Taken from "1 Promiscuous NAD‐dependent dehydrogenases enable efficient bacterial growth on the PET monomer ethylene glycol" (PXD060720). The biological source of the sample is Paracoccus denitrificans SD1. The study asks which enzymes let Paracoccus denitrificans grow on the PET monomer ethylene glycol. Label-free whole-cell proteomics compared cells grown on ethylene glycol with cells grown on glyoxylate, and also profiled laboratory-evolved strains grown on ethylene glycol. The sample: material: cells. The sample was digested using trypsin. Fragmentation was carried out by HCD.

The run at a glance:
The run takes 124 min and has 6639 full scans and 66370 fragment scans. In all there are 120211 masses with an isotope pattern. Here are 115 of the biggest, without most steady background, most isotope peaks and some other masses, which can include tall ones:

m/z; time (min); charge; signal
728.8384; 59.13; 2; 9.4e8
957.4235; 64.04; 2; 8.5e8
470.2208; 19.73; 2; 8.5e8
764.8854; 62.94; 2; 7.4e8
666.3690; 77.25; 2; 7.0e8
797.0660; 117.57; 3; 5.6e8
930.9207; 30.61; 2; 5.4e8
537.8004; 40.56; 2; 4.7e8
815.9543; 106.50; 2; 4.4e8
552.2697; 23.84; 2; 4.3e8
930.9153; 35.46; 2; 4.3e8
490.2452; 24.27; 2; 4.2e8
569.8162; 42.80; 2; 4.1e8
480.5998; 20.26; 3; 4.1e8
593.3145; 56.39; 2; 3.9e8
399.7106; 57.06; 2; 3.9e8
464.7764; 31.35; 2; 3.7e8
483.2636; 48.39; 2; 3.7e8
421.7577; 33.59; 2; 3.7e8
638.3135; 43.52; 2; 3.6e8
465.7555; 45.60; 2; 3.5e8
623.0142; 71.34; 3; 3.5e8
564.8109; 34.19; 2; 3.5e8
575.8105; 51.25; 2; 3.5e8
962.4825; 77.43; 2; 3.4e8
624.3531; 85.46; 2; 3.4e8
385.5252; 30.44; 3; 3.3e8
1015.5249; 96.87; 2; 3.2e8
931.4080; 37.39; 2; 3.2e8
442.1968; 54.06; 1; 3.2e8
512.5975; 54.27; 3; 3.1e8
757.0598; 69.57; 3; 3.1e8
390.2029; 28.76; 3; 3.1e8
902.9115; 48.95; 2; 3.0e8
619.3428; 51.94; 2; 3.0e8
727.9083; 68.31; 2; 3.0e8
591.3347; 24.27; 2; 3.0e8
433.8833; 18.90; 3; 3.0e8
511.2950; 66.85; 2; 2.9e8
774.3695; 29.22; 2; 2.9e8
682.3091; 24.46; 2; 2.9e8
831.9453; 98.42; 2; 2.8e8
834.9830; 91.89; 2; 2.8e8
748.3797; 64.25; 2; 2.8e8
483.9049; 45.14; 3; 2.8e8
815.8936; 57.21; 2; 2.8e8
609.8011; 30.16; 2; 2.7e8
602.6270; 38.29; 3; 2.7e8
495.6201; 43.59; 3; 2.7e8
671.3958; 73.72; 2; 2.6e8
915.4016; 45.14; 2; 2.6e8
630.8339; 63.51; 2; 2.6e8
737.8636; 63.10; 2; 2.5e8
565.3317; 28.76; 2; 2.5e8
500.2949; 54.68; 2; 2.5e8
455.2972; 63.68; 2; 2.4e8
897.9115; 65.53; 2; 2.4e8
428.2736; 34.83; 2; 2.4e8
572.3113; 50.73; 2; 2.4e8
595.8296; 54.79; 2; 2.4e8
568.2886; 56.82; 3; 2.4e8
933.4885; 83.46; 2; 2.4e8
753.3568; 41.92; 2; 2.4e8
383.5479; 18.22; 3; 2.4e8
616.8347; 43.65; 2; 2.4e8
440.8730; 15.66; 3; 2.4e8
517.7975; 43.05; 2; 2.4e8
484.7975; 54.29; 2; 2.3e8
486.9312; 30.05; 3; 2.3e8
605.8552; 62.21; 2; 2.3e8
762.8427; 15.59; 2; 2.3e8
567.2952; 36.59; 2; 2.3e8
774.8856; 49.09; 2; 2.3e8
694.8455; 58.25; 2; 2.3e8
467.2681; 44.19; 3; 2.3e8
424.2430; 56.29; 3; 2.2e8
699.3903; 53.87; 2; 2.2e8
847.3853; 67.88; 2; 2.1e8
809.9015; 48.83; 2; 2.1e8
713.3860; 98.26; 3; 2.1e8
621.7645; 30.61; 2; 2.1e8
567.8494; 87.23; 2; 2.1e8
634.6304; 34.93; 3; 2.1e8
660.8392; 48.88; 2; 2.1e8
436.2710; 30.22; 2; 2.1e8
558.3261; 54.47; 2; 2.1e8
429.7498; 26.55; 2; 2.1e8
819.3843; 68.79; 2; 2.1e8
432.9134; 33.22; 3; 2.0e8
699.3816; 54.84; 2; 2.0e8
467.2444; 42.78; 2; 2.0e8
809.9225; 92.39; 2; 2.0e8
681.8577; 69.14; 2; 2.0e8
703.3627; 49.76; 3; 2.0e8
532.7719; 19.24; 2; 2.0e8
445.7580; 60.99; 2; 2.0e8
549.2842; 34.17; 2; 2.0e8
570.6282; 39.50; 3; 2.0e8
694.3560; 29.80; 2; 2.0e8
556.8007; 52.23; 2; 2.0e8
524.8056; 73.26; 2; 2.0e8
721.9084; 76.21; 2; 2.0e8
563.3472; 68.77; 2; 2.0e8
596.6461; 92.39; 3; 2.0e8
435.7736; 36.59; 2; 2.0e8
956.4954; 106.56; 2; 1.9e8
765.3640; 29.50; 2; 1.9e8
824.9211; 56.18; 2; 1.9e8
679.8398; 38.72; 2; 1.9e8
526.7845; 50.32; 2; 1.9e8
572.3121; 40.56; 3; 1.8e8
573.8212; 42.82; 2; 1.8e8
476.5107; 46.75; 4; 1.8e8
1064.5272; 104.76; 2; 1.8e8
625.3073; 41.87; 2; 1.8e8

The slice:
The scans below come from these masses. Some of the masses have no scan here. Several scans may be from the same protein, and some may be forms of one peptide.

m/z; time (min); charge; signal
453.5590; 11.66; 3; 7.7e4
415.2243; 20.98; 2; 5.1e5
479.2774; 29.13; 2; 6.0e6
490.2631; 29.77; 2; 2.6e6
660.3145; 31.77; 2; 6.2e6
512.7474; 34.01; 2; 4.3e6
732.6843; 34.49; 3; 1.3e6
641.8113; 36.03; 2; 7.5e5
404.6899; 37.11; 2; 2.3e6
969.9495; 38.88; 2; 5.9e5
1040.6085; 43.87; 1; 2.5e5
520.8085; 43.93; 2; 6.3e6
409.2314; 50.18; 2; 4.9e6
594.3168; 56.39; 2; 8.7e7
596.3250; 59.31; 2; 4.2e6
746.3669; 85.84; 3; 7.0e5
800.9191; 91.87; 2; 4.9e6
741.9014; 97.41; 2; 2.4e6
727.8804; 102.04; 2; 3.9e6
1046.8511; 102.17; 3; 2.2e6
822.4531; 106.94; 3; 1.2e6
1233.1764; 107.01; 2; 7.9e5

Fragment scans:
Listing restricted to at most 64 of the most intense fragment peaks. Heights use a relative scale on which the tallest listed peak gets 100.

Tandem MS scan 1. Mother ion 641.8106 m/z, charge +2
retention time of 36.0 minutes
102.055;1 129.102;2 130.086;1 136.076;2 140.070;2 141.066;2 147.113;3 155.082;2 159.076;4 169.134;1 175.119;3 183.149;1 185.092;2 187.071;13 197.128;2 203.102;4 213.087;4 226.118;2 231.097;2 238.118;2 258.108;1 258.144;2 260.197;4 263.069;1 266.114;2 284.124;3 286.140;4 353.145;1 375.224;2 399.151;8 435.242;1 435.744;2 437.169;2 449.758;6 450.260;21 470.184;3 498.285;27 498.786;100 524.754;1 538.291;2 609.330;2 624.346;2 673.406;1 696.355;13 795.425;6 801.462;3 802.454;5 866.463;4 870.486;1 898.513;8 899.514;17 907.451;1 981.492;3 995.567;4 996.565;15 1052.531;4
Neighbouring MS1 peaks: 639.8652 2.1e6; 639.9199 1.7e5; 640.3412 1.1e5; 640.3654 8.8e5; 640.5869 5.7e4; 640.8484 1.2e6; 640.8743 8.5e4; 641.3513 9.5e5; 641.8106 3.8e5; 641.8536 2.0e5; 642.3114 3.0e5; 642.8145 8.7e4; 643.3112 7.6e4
ID: ETADAVSAYDLK, 0.99
Labelled peaks:
102.055 a1
129.102 y1-H2O
130.086 y1-NH3
136.076 Y immonium
147.113 y1
203.102 a2
213.087 b2-H2O
231.097 b2
258.108 int. ADA
258.144 int. AVS
260.197 y2
284.124 b3-H2O
375.224 y3
399.151 b4-H2O
437.169 int. SAYD
470.184 b5-H2O
538.291 y4
609.330 y5
696.355 y6
795.425 y7
866.463 y8
981.492 y9
1052.531 y10
Probable co-eluting peptide: GEVPPGASLQVAR, 2+, precursor 640.85. Ions: y1 175.119, b2 187.071, b3 286.140, y8 801.462, y9 898.513, y10 995.567

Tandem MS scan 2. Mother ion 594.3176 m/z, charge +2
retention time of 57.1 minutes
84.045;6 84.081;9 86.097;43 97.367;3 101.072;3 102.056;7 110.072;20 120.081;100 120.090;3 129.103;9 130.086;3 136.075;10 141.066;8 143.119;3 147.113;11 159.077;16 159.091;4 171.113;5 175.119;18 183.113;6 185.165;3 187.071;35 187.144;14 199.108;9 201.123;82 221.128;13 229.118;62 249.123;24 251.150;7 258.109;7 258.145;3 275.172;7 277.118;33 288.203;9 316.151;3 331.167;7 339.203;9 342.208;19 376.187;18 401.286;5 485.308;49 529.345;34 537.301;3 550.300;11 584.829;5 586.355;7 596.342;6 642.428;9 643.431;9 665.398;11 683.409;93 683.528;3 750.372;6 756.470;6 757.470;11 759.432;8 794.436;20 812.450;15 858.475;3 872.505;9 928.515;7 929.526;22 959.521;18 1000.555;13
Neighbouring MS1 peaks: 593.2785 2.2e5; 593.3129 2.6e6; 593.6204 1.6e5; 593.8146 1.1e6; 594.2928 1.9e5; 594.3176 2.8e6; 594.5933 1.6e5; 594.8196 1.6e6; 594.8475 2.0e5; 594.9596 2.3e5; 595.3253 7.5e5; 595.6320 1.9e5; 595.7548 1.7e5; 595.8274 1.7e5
ID: DLFEPTPLQK, 0.99
Labelled peaks:
84.045 E-H2O immonium
84.081 K-NH3 immonium
86.097 L/I immonium
101.072 Q immonium
102.056 E immonium
120.081 F immonium
129.103 y1-H2O
130.086 y1-NH3
147.113 y1
171.113 int. PT-CO
199.108 int. PT
201.123 a2
229.118 b2
249.123 int. FE-CO
258.145 y2-NH3
275.172 y2
277.118 int. FE
339.203 int. PLQ
342.208 y6^2
376.187 b3
485.308 y4
537.301 int. PTPLQ
586.355 y5
665.398 y6-H2O
683.409 y6
794.436 y7-H2O
812.450 y7
959.521 y8
Probable co-eluting peptide: GEAGDNIGALLR, 2+, precursor 593.31. Ions: y1 175.119, b2 187.071, b3 258.109, y2 288.203, y3 401.286, y5 529.345, y6 642.428, y7 756.470, y9 928.515

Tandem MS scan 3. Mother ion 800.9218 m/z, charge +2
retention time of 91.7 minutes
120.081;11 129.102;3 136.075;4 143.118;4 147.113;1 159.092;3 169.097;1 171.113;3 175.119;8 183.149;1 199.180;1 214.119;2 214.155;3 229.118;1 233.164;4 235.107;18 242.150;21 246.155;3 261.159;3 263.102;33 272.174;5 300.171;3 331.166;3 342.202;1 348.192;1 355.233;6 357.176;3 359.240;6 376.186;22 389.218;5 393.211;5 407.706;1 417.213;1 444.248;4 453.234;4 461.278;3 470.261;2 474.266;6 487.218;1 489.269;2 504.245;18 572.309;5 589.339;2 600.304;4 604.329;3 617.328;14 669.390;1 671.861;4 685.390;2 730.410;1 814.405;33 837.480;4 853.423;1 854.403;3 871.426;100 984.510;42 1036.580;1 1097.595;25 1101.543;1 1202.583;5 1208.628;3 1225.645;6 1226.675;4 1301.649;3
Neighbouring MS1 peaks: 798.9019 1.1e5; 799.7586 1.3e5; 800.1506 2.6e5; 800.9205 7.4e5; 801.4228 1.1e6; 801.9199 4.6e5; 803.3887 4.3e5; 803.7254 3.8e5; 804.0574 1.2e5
ID: DFLQLLGPQDDIAR, 0.99
Labelled peaks:
120.081 F immonium
143.118 int. LG-CO
171.113 int. LG
175.119 y1
214.155 int. LQ-CO
229.118 int. DI
233.164 int. FL-CO
235.107 a2
242.150 int. LQ
246.155 y2
261.159 int. FL
263.102 b2
348.192 a3
355.233 int. LQL
359.240 y3
376.186 b3
389.218 int. FLQ
407.706 y7^2
474.266 y4
487.218 b4-NH3
504.245 b4
600.304 b5-NH3
604.329 y11-H2O^2
617.328 b5
730.410 b6
814.405 y7
853.423 y8-H2O
854.403 y8-NH3
871.426 y8
984.510 y9
1097.595 y10
1208.628 y11-NH3
1225.645 y11

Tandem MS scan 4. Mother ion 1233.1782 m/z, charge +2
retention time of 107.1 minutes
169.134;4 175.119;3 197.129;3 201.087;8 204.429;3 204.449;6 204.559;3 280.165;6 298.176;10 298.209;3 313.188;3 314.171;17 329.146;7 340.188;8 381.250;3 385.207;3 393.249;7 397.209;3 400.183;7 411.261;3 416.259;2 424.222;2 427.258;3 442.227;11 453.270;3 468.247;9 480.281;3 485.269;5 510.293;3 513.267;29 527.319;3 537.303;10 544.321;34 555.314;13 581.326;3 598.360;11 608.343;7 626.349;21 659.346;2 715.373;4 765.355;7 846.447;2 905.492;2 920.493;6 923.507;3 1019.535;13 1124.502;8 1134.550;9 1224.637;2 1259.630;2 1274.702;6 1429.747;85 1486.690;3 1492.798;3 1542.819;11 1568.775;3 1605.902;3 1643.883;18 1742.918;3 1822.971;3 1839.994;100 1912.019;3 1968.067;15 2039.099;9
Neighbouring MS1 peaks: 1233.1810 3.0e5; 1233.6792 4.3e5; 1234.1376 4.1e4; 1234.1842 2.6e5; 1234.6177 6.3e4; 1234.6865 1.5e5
ID: EALLAGAPVTLPVVDNFVDGAAVAR, 0.99
Labelled peaks:
169.134 int. PV-CO
175.119 y1
197.129 int. PV
201.087 b2
280.165 int. PVT-H2O
298.176 int. PVT
313.188 int. LAGA
314.171 b3
329.146 int. VDN
411.261 int. PVTL
416.259 y4
427.258 b4
480.281 b5-H2O
527.319 a6
537.303 b6-H2O
544.321 y6
555.314 b6
598.360 a7
608.343 b7-H2O
626.349 b7
659.346 y7
715.373 y14^2
905.492 y9
920.493 y18^2
923.507 b10
1019.535 y10
1134.550 y11
1224.637 prec-NH3^2
1429.747 y14
1542.819 y15
1643.883 y16
1742.918 y17
1822.971 y18-NH3
1839.994 y18
1968.067 y20
2039.099 y21

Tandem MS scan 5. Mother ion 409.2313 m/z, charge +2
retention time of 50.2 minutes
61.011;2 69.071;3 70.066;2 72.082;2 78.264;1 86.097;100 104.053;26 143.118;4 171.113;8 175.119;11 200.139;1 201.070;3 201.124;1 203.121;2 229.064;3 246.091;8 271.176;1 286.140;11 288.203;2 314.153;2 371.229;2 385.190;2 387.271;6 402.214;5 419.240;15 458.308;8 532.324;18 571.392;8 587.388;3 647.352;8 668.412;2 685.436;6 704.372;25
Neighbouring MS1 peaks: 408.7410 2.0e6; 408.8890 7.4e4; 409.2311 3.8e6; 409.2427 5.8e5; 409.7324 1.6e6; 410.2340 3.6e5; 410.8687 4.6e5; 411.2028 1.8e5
ID: IGDLPFR, 0.99
Labelled peaks:
70.066 P immonium
86.097 L/I immonium
143.118 a2
171.113 b2
175.119 y1
286.140 b3
402.214 y3-NH3
419.240 y3
532.324 y4
647.352 y5
704.372 y6

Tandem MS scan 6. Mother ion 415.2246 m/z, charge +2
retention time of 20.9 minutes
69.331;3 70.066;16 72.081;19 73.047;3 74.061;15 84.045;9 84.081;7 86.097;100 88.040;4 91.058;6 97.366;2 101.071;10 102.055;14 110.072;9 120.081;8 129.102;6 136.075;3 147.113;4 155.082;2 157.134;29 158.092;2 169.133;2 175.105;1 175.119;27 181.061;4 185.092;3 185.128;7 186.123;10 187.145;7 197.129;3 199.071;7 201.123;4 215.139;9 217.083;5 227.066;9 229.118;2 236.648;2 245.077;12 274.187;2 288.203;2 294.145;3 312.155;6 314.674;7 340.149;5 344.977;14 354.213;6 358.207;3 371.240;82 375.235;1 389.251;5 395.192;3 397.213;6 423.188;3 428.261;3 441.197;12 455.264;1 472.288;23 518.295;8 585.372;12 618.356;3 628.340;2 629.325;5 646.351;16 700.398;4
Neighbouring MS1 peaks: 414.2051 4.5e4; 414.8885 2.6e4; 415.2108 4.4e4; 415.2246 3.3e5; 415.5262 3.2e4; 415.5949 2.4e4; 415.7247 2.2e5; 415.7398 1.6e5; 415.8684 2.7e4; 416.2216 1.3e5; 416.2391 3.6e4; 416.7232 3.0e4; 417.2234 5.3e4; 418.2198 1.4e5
ID: EDLTPVR, 0.99
Labelled peaks:
70.066 P immonium
72.081 V immonium
74.061 T immonium
84.045 E-H2O immonium
86.097 L/I immonium
88.040 D immonium
102.055 a1
158.092 y1-NH3
169.133 int. PV-CO
175.119 y1
187.145 int. LT-CO
197.129 int. PV
201.123 int. DL-CO
215.139 int. LT
217.083 a2
227.066 b2-H2O
229.118 int. DL
236.648 y4^2
245.077 b2
274.187 y2
340.149 b3-H2O
354.213 y3-NH3
371.240 y3
441.197 b4-H2O
455.264 y4-NH3
472.288 y4
585.372 y5
700.398 y6

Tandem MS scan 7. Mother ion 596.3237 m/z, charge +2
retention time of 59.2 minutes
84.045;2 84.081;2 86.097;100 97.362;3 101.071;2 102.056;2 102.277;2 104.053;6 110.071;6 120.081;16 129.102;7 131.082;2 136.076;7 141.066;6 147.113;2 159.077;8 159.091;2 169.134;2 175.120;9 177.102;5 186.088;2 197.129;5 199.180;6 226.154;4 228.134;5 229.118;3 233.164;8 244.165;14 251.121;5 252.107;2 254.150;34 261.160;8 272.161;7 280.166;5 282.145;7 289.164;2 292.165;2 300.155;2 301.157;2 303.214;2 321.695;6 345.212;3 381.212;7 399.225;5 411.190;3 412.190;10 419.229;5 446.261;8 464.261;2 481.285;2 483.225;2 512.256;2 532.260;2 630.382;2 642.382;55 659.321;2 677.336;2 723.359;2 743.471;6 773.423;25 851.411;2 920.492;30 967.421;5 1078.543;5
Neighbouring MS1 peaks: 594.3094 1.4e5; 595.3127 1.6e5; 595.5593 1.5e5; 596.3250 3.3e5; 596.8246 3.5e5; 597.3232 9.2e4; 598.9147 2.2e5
ID: GTIFMPVTTPK, 0.99
Labelled peaks:
84.081 K-NH3 immonium
86.097 L/I immonium
104.053 M immonium
120.081 F immonium
129.102 y1-H2O
131.082 a2
141.066 b2-H2O
147.113 y1
159.077 b2
169.134 int. PV-CO
197.129 int. PV
226.154 y2-H2O
233.164 int. IF-CO
244.165 y2
254.150 b3-H2O
261.160 int. IF
272.161 b3
282.145 int. TTP-H2O
300.155 int. TTP
321.695 y6^2
345.212 y3
399.225 int. PVTT
419.229 b4
446.261 y4
532.260 b5-H2O
642.382 y6
773.423 y7
920.492 y8

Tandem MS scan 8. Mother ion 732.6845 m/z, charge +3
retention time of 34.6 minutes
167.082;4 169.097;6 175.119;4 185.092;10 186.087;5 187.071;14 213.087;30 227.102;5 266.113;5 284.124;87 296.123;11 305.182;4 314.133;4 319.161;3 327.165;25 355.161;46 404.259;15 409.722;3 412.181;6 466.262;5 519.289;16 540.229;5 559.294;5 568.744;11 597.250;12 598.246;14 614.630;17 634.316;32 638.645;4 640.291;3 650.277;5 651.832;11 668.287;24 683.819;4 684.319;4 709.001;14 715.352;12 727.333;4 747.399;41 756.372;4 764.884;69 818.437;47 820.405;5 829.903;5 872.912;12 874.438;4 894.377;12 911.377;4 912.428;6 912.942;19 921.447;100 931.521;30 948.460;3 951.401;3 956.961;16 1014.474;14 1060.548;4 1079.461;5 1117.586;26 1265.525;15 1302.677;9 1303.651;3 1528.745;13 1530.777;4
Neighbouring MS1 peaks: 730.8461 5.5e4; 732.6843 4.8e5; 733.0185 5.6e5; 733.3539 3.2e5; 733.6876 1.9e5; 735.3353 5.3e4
ID: APDAPSEPEGQGELALDDKTR, 0.98
Labelled peaks:
167.082 int. PS-H2O
169.097 b2
175.119 y1
185.092 int. PS
186.087 int. GQ
187.071 int. DA
213.087 int. PD
227.102 int. EP
266.113 b3-H2O
284.124 b3
296.123 int. PSE-H2O
314.133 int. PSE
327.165 a4
355.161 b4
404.259 y3
409.722 y7^2
412.181 int. PEGQ
466.262 y8^2
519.289 y4
540.229 int. PSEPE
559.294 y10^2
597.250 int. PDAPSE
598.246 int. PEGQGE
634.316 y5
640.291 a7
650.277 b7-H2O
651.832 y12^2
668.287 b7
709.001 y20^3
747.399 y6
756.372 y14-NH3^2
764.884 y14^2
818.437 y7
820.405 y15-H2O^2
872.912 y16^2
894.377 b9
912.428 y17-H2O^2
912.942 y17-NH3^2
921.447 y17^2
931.521 y8
948.460 y18-NH3^2
951.401 b10
956.961 y18^2
1014.474 y19^2
1060.548 y9
1079.461 b11
1117.586 y10
1265.525 b13
1302.677 y12
1528.745 y14

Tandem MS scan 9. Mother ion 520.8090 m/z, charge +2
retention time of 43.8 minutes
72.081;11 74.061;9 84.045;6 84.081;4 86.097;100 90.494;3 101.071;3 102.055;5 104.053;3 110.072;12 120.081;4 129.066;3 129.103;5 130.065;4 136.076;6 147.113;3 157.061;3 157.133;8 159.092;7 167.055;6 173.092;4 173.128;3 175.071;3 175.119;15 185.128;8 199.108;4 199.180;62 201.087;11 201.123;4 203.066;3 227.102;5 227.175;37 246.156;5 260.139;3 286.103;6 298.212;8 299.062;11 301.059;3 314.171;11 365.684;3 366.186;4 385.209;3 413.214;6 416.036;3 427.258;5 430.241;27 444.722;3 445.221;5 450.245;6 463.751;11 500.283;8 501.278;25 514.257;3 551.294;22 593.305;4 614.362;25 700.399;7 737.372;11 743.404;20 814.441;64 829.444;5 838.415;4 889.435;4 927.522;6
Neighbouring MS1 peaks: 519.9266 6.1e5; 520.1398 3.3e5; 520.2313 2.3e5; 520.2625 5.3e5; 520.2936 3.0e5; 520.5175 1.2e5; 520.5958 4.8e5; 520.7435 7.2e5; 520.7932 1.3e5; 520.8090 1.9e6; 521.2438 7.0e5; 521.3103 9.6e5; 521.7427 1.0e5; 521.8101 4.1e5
ID: LLAELAPGTR, 0.99
Labelled peaks:
74.061 T immonium
84.045 E-H2O immonium
86.097 L/I immonium
102.055 E immonium
157.133 int. LA-CO
173.092 int. AE-CO
175.119 y1
185.128 int. LA
199.180 a2
201.087 int. AE
227.175 b2
298.212 b3
314.171 int. LAE
385.209 int. AELA
413.214 y4-NH3
427.258 b4
430.241 y4
501.278 y5
614.362 y6
743.404 y7
814.441 y8
927.522 y9

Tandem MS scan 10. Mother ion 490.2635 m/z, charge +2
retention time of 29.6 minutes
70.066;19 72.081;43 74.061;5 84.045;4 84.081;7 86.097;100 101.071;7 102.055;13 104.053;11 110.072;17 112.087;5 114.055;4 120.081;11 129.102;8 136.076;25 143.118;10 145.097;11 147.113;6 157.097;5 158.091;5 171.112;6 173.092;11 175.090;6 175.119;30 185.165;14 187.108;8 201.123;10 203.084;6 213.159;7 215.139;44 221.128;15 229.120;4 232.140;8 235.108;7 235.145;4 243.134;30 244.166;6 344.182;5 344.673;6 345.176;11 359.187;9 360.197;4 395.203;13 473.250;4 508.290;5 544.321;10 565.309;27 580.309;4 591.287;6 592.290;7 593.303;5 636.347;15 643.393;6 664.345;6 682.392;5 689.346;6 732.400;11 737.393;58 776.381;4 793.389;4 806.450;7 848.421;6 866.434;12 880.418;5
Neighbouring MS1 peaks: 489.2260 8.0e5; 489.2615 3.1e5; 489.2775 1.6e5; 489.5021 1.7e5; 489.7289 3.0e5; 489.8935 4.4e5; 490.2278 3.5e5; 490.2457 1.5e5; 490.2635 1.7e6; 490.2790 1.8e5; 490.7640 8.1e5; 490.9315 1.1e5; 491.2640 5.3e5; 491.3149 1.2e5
ID: LETAGIGYR, 0.99
Labelled peaks:
74.061 T immonium
84.045 E-H2O immonium
86.097 L/I immonium
102.055 E immonium
112.087 R-NH3 immonium
136.076 Y immonium
143.118 int. GI-CO
145.097 int. TA-CO
158.091 y1-NH3
171.112 int. GI
173.092 int. TA
175.119 y1
215.139 a2
243.134 b2
344.182 b3
360.197 y7-H2O^2
395.203 y3
508.290 y4
565.309 y5
636.347 y6
737.393 y7
848.421 y8-H2O
866.434 y8

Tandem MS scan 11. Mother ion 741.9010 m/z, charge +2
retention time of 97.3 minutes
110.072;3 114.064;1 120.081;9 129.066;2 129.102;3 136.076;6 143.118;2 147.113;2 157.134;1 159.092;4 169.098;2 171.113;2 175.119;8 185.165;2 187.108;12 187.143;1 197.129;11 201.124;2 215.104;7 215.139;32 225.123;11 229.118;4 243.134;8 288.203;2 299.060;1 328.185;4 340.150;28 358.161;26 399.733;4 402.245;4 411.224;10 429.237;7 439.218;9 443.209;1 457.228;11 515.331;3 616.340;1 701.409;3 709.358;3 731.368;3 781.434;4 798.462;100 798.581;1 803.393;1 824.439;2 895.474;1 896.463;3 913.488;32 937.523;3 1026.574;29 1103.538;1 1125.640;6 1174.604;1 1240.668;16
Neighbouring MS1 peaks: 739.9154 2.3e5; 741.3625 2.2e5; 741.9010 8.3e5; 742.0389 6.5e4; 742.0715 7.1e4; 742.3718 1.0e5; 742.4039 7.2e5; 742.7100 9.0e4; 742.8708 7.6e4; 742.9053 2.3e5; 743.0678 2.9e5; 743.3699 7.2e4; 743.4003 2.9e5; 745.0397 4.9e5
ID: EIDVIDPWLNLR, 0.99
Labelled peaks:
159.092 W immonium
175.119 y1
187.108 int. DV-CO
201.124 int. ID-CO
215.104 int. DV
215.139 a2
225.123 b2-H2O
229.118 int. ID
243.134 b2
288.203 y2
328.185 int. IDV
340.150 b3-H2O
358.161 b3
399.733 y6^2
402.245 y3
429.237 a4
439.218 b4-H2O
457.228 b4
515.331 y4
701.409 y5
781.434 y6-NH3
798.462 y6
895.474 y7-H2O
896.463 y7-NH3
913.488 y7
1026.574 y8
1125.640 y9
1240.668 y10

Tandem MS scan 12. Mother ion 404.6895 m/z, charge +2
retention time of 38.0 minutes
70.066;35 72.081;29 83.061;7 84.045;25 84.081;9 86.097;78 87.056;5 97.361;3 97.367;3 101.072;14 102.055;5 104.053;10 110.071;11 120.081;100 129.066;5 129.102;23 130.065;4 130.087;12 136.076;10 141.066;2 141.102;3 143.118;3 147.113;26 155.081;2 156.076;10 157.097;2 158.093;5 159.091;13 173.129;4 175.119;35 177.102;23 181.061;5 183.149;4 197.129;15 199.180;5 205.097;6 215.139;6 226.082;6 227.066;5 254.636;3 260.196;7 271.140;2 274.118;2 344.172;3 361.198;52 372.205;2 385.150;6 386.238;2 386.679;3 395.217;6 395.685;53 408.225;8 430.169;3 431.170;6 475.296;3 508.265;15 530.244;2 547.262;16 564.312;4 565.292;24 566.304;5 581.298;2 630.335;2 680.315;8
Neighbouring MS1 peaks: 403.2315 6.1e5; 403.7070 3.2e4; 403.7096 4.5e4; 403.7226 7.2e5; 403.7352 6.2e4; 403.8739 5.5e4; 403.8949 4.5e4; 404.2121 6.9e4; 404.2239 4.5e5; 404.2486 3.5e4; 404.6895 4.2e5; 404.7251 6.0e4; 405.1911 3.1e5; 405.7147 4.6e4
ID: GGFGEWR, 0.95
Labelled peaks:
84.045 E-H2O immonium
87.056 a2
102.055 E immonium
120.081 F immonium
158.093 y1-NH3
159.091 W immonium
175.119 y1
344.172 y2-NH3
361.198 y2
395.685 prec-H2O^2
430.169 b5-H2O
530.244 y4-NH3
547.262 y4

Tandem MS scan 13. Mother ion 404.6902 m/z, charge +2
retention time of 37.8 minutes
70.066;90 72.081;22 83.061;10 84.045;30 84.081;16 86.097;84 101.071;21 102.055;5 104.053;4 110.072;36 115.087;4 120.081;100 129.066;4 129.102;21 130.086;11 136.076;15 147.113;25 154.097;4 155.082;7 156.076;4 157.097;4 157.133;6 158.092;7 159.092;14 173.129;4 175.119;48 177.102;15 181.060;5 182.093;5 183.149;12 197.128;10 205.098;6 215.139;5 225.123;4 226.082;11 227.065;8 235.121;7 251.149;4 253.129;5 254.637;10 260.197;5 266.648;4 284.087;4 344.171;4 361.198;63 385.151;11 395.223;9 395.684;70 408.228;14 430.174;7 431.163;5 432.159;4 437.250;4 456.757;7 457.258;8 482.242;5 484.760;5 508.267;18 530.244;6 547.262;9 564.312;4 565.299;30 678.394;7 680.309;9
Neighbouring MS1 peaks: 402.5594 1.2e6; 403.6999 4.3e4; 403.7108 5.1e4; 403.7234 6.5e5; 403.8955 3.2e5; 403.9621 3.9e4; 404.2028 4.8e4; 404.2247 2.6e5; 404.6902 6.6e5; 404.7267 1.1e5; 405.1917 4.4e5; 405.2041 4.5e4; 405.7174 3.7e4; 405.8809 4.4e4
Same precursor as scan 12 and at about the same time. Recurring here: that scan's y1, y2 and y4.
ID: GGFGEWR, 0.90
Labelled peaks:
84.045 E-H2O immonium
102.055 E immonium
120.081 F immonium
158.092 y1-NH3
159.092 W immonium
175.119 y1
344.171 y2-NH3
361.198 y2
395.684 prec-H2O^2
430.174 b5-H2O
530.244 y4-NH3
547.262 y4

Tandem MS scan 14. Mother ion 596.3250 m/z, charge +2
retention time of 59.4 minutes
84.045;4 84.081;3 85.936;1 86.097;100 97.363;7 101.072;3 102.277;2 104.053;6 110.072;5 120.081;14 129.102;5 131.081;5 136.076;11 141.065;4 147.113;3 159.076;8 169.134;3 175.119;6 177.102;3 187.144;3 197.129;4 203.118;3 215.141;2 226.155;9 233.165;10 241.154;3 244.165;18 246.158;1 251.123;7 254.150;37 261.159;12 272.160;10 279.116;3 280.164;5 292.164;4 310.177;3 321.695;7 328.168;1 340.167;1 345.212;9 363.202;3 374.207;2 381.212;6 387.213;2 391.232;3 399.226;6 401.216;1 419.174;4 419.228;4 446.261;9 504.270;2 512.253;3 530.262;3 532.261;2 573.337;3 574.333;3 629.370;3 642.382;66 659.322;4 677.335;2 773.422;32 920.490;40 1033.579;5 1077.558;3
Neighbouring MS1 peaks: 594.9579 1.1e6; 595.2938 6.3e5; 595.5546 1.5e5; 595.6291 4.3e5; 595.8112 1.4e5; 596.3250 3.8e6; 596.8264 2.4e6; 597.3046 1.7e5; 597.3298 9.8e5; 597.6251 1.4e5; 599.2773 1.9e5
Same precursor as scan 7 and at about the same time. Shared peaks include scan 7's y1, y2, y3, y4, y6, y6^2, y7 and y8.
ID: GTIFMPVTTPK, 0.99
Labelled peaks:
84.081 K-NH3 immonium
86.097 L/I immonium
104.053 M immonium
120.081 F immonium
129.102 y1-H2O
131.081 a2
141.065 b2-H2O
147.113 y1
159.076 b2
169.134 int. PV-CO
197.129 int. PV
226.155 y2-H2O
233.165 int. IF-CO
244.165 y2
251.123 int. FM-CO
254.150 b3-H2O
261.159 int. IF
272.160 b3
279.116 int. FM
321.695 y6^2
328.168 int. MPV
345.212 y3
387.213 y7^2
391.232 a4
399.226 int. PVTT
401.216 b4-H2O
419.228 b4
446.261 y4
532.261 b5-H2O
642.382 y6
773.422 y7
920.490 y8
1033.579 y9

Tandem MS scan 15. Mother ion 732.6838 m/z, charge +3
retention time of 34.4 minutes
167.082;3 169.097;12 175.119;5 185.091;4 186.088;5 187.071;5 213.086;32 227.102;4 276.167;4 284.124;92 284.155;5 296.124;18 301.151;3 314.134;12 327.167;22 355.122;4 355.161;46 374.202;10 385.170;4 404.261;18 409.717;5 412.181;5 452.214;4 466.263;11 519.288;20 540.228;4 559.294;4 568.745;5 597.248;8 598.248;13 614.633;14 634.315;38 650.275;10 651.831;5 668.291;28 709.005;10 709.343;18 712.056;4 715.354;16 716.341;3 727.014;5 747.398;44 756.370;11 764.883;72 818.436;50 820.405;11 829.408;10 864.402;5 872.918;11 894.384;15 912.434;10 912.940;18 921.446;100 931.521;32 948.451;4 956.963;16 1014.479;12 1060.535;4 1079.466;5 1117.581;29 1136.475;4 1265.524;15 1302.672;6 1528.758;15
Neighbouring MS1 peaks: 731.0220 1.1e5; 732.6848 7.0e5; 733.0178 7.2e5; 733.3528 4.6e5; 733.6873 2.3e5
The same precursor as scan 8 and at about the same time. Shared peaks include scan 8's y12^2, y14, y14^2, y16^2, y17^2, y18^2, y19^2 and y20^3.
ID: APDAPSEPEGQGELALDDKTR, 0.98
Labelled peaks:
167.082 int. PS-H2O
169.097 b2
175.119 y1
185.091 int. PS
186.088 int. GQ
187.071 int. DA
213.086 int. PD
227.102 int. EP
276.167 y2
284.124 b3
296.124 int. PSE-H2O
314.134 int. PSE
327.167 a4
355.161 b4
374.202 y6^2
385.170 int. APSE
404.261 y3
409.717 y7^2
412.181 int. PEGQ
452.214 b5
466.263 y8^2
519.288 y4
540.228 int. PSEPE
559.294 y10^2
597.248 int. PDAPSE
598.248 int. PEGQGE
634.315 y5
650.275 b7-H2O
651.831 y12^2
668.291 b7
709.005 y20^3
709.343 y20^3 isotope
727.014 prec-NH3^3
747.398 y6
756.370 y14-NH3^2
764.883 y14^2
818.436 y7
820.405 y15-H2O^2
829.408 y15^2
864.402 y16-NH3^2
872.918 y16^2
894.384 b9
912.434 y17-H2O^2
912.940 y17-NH3^2
921.446 y17^2
931.521 y8
948.451 y18-NH3^2
956.963 y18^2
1014.479 y19^2
1079.466 b11
1117.581 y10
1136.475 b12
1265.524 b13
1302.672 y12
1528.758 y14

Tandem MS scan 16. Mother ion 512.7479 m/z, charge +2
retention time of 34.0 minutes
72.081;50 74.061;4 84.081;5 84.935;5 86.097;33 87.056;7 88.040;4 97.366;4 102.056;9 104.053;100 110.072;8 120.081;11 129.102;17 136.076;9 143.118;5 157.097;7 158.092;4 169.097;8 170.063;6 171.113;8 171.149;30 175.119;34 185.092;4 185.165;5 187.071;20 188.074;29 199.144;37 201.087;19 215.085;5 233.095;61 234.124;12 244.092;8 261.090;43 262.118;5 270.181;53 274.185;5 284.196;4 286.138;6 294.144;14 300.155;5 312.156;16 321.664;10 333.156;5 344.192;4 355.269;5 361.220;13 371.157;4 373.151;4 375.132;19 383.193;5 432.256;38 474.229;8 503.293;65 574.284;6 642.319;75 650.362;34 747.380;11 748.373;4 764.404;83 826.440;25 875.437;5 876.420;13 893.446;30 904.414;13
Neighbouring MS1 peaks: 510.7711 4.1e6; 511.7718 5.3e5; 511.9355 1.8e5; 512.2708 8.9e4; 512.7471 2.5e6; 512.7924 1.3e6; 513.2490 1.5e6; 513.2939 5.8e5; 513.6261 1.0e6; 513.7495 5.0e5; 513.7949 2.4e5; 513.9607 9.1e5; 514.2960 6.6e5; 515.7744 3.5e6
ID: MENFAASVR, 0.99
Labelled peaks:
72.081 V immonium
87.056 N immonium
102.056 E immonium
104.053 M immonium
120.081 F immonium
158.092 y1-NH3
175.119 y1
233.095 a2
234.124 int. NF-CO
244.092 int. EN
261.090 b2
262.118 int. NF
274.185 y2
333.156 int. NFA
344.192 y3-NH3
361.220 y3
375.132 b3
432.256 y4
503.293 y5
650.362 y6
747.380 y7-NH3
764.404 y7
875.437 y8-H2O
876.420 y8-NH3
893.446 y8

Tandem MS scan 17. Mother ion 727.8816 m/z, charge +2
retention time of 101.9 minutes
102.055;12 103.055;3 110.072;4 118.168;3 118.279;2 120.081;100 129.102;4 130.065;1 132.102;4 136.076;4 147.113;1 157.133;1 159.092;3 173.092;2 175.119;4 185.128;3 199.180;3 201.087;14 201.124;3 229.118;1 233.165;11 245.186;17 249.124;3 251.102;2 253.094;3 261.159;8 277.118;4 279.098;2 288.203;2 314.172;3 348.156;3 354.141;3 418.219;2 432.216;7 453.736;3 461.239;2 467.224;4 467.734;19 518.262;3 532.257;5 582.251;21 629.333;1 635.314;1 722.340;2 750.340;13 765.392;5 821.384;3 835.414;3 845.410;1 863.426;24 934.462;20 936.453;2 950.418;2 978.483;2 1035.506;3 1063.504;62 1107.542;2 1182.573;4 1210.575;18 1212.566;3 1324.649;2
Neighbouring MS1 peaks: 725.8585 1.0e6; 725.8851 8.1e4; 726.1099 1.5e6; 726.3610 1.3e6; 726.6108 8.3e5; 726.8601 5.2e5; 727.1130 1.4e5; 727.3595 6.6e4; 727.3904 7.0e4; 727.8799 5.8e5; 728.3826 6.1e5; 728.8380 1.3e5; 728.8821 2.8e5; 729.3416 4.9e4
ID: DITHDPALAEFLI, 0.99
Labelled peaks:
102.055 E immonium
110.072 H immonium
120.081 F immonium
132.102 y1
157.133 int. AL-CO
173.092 int. AE-CO
185.128 int. AL
201.087 int. AE
201.124 a2
229.118 b2
233.165 int. FL-CO
245.186 y2
249.124 int. EF-CO
253.094 int. HD
261.159 int. FL
277.118 int. EF
314.172 int. LAE
348.156 int. AEF
354.141 int. THD
432.216 b8^2
461.239 int. LAEF
467.224 b4
467.734 b9^2
532.257 b10^2
582.251 b5
629.333 int. PALAEF
750.340 b7
845.410 b8-H2O
863.426 b8
934.462 b9
1035.506 a10
1063.504 b10
1182.573 a11
1210.575 b11

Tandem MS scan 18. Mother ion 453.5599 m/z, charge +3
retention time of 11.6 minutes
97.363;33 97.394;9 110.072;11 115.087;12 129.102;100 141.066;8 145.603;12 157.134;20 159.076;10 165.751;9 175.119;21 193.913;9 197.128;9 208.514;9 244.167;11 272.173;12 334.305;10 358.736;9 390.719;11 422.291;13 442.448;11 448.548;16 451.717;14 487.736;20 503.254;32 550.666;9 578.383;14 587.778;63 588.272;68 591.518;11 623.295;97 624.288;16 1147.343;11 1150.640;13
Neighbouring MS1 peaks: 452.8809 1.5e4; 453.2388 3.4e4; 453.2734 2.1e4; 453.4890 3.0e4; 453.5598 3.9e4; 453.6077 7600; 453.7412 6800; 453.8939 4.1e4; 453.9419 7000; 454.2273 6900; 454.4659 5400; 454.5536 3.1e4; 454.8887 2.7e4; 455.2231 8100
ID: LAEAERQEQER, 0.90
Labelled peaks:
157.134 a2
175.119 y1
487.736 y7^2
587.778 y9^2
623.295 y10^2

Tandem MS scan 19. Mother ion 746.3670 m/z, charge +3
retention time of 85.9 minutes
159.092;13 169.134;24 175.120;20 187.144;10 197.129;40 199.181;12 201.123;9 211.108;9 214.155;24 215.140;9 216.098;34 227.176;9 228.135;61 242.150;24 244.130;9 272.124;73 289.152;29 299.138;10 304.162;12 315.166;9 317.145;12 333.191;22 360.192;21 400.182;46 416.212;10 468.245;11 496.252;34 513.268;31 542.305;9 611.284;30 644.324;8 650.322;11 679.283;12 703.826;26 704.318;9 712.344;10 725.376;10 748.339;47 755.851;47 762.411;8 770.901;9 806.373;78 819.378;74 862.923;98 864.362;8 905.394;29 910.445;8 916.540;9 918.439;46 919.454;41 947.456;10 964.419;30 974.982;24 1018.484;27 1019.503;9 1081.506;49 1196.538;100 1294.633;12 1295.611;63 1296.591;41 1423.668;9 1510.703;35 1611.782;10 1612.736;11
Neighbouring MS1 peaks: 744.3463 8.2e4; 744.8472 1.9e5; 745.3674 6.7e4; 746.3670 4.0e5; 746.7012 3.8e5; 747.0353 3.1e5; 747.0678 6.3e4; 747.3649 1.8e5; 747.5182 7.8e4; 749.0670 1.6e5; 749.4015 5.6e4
ID: GDVQILTSQVDYVAHDYWK, 0.99
Labelled peaks:
159.092 W immonium
187.144 int. LT-CO
197.129 int. LT-H2O
199.181 int. IL-CO
214.155 int. QI-CO
215.140 int. LT
216.098 int. SQ
227.176 int. IL
228.135 int. VQ
242.150 int. QI
244.130 a3
272.124 b3
315.166 int. SQV
317.145 int. TSQ
333.191 y2
400.182 b4
416.212 int. TSQV
496.252 y3
513.268 b5
611.284 y4
703.826 y11-NH3^2
712.344 y11^2
748.339 y5
755.851 y12^2
806.373 y13^2
819.378 y6
862.923 y14^2
910.445 y15-H2O^2
918.439 y7
919.454 y15^2
974.982 y16-NH3^2
1081.506 y8
1196.538 y9
1295.611 y10
1423.668 y11
1510.703 y12

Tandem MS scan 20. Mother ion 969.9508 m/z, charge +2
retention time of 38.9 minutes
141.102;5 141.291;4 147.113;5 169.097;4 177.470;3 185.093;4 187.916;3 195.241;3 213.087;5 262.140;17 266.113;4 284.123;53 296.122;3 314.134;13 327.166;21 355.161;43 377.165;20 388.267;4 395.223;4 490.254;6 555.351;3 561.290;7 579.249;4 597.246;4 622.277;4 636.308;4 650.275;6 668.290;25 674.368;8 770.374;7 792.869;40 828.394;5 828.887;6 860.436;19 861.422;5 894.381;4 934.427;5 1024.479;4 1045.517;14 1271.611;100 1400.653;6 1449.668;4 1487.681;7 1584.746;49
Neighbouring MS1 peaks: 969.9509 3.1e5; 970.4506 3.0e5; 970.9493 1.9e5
Relative to scan 15, this peptide measures about 257.14 Da lighter. The peaks in common include scan 15's b2, b3, b4, b7 and b9. Moved by the same mass: that scan's y3 to 147.113 (y1 here), y4 to 262.140 (y2 here), y5 to 377.165 (y3 here), y6 to 490.254 (y4 here), y7 to 561.290 (y5 here).
ID: APDAPSEPEGQGELALDDK, 0.99
Labelled peaks:
141.102 a2
147.113 y1
169.097 b2
185.093 int. PS
213.087 int. PD
262.140 y2
266.113 b3-H2O
284.123 b3
296.122 int. PSE-H2O
314.134 int. PSE
327.166 a4
355.161 b4
377.165 y3
490.254 y4
561.290 y5
636.308 y12^2
650.275 b7-H2O
668.290 b7
674.368 y6
792.869 y15^2
828.394 y16^2
860.436 y8
894.381 b9
934.427 y18^2
1045.517 y10
1271.611 y12
1400.653 y13
1449.668 b15
1487.681 y14
1584.746 y15

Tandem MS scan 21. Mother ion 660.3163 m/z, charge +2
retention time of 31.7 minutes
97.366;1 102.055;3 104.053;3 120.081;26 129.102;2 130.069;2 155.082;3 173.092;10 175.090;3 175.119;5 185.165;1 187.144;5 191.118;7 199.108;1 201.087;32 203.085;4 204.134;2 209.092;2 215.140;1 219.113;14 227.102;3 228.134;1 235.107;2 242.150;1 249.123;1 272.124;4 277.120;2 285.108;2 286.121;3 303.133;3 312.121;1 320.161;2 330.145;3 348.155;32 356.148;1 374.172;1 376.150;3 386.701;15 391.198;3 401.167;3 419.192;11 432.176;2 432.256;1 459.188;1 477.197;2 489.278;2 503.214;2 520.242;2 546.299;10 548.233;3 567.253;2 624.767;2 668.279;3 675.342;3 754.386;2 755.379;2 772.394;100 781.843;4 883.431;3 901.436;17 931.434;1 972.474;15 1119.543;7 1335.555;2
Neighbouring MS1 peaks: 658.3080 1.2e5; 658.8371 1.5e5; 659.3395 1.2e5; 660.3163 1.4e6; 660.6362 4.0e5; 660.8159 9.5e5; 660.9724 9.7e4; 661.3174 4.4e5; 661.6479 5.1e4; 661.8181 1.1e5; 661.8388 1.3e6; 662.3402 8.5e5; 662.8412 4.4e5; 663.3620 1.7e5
ID: AEFAEPEGGGSLR, 0.99
Labelled peaks:
102.055 E immonium
120.081 F immonium
173.092 a2
175.119 y1
191.118 int. FA-CO
199.108 int. EP-CO
201.087 b2
209.092 int. EP-H2O
219.113 int. FA
227.102 int. EP
249.123 int. EF-CO
277.120 int. EF
320.161 a3
330.145 b3-H2O
348.155 b3
356.148 int. EPE
386.701 y8^2
391.198 a4
419.192 b4
432.256 y4
477.197 int. EFAE
489.278 y5
520.242 a5
546.299 y6
548.233 b5
675.342 y7
754.386 y8-H2O
772.394 y8
883.431 y9-H2O
901.436 y9
972.474 y10
1119.543 y11

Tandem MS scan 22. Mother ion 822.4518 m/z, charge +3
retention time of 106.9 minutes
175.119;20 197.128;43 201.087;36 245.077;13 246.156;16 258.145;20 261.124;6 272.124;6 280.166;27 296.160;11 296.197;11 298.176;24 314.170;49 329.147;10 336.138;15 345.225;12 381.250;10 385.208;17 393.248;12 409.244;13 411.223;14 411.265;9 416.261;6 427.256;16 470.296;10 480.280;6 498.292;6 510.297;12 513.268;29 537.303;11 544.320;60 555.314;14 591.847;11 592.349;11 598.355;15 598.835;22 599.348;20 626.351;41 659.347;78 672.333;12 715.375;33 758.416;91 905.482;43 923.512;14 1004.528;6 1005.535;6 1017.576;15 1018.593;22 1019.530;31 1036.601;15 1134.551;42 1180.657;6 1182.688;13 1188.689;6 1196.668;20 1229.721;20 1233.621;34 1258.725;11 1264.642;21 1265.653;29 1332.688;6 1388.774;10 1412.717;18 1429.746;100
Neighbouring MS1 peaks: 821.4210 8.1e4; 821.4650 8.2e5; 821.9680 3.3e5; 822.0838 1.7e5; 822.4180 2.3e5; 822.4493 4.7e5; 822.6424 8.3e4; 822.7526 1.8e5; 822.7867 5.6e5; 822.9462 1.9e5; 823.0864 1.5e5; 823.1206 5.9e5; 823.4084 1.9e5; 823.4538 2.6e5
The same neutral mass as scan 4, at another charge and at about the same time. Recurring here: scan 4's y4, y6, y7, y9, y10, y11, y14 and y14^2.
ID: EALLAGAPVTLPVVDNFVDGAAVAR, 0.99
Labelled peaks:
175.119 y1
197.128 int. PV
201.087 b2
246.156 y2
272.124 int. VDG
280.166 int. PVT-H2O
296.160 b3-H2O
296.197 int. PVV
298.176 int. PVT
314.170 b3
329.147 int. VDN
345.225 y3
409.244 b4-H2O
411.223 int. PVVD
416.261 y4
427.256 b4
470.296 a5
480.280 b5-H2O
498.292 b5
537.303 b6-H2O
544.320 y6
555.314 b6
598.355 a7
626.351 b7
659.347 y7
672.333 int. PVVDNF
715.375 y14^2
758.416 y8
905.482 y9
923.512 b10
1018.593 b11-H2O
1019.530 y10
1036.601 b11
1134.551 y11
1233.621 y12
1332.688 y13
1412.717 y14-NH3
1429.746 y14

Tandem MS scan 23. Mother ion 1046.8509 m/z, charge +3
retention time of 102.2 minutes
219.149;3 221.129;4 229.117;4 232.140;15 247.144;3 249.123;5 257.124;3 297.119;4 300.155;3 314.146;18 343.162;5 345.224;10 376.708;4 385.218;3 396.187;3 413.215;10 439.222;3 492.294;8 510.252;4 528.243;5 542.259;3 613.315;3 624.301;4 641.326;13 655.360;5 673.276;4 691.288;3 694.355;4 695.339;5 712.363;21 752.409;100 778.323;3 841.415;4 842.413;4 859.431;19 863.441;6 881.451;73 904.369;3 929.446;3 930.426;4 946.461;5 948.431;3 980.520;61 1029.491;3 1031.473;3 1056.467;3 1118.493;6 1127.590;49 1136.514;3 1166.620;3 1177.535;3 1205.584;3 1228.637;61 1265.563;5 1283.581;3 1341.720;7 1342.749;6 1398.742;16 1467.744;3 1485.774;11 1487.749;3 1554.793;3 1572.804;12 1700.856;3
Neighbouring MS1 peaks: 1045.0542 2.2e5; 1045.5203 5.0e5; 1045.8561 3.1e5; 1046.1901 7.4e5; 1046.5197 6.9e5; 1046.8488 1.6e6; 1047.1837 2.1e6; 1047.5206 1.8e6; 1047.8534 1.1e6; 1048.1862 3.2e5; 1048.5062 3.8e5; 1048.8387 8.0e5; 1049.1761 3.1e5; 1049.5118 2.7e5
ID: no confident match

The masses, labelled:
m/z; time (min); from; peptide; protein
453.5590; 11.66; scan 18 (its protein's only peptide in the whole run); LAEAERQEQER; Protein TolA (A0A533I3Z2) (rests on one peptide)
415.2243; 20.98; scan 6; EDLTPVR; ilvA
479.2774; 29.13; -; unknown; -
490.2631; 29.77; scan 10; LETAGIGYR; ilvA
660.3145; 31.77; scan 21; AEFAEPEGGGSLR; ilvA
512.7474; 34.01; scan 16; MENFAASVR; ilvA
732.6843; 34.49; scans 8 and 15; APDAPSEPEGQGELALDDKTR; lspA
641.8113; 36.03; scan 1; ETADAVSAYDLK; Substrate-binding region of ABC-type glycine betaine transport system (A1BBB6)
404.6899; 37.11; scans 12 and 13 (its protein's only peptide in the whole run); GGFGEWR; Rhodanese domain protein (A1BAW0) (rests on one peptide)
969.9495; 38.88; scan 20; APDAPSEPEGQGELALDDK; lspA
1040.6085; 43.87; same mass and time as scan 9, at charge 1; LLAELAPGTR; ilvA
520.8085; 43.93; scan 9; LLAELAPGTR; ilvA
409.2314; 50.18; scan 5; IGDLPFR; ilvA
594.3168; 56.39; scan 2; DLFEPTPLQK; ilvA
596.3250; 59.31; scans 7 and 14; GTIFMPVTTPK; ilvA
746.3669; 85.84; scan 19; GDVQILTSQVDYVAHDYWK; Substrate-binding region of ABC-type glycine betaine transport system (A1BBB6)
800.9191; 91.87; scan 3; DFLQLLGPQDDIAR; ilvA
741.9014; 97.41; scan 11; EIDVIDPWLNLR; lspA
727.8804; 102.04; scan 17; DITHDPALAEFLI; ilvA
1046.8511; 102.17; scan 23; unknown; -
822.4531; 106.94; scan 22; EALLAGAPVTLPVVDNFVDGAAVAR; ilvA
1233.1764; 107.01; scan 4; EALLAGAPVTLPVVDNFVDGAAVAR; ilvA

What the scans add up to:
- Scans 1 and 19: 2 peptides of Substrate-binding region of ABC-type glycine betaine transport system (Pden_4749, A1BBB6). These scans cover residues 74-92 and 149-160 of its 283 residues.
- Scans 2, 3, 4, 5, 6, 7, 9, 10, 14, 16, 17, 21 and 22: 11 peptides of L-threonine dehydratase (ilvA, A1AZB5). These scans cover residues 1-9, 17-26, 43-49, 94-104, 192-246, 345-358 and 391-412 of its 412 residues.
- Scans 8, 11, 15 and 20: 3 peptides of Lipoprotein signal peptidase (lspA, A1B5K7). These scans cover residues 60-71 and 200-220 of its 227 residues.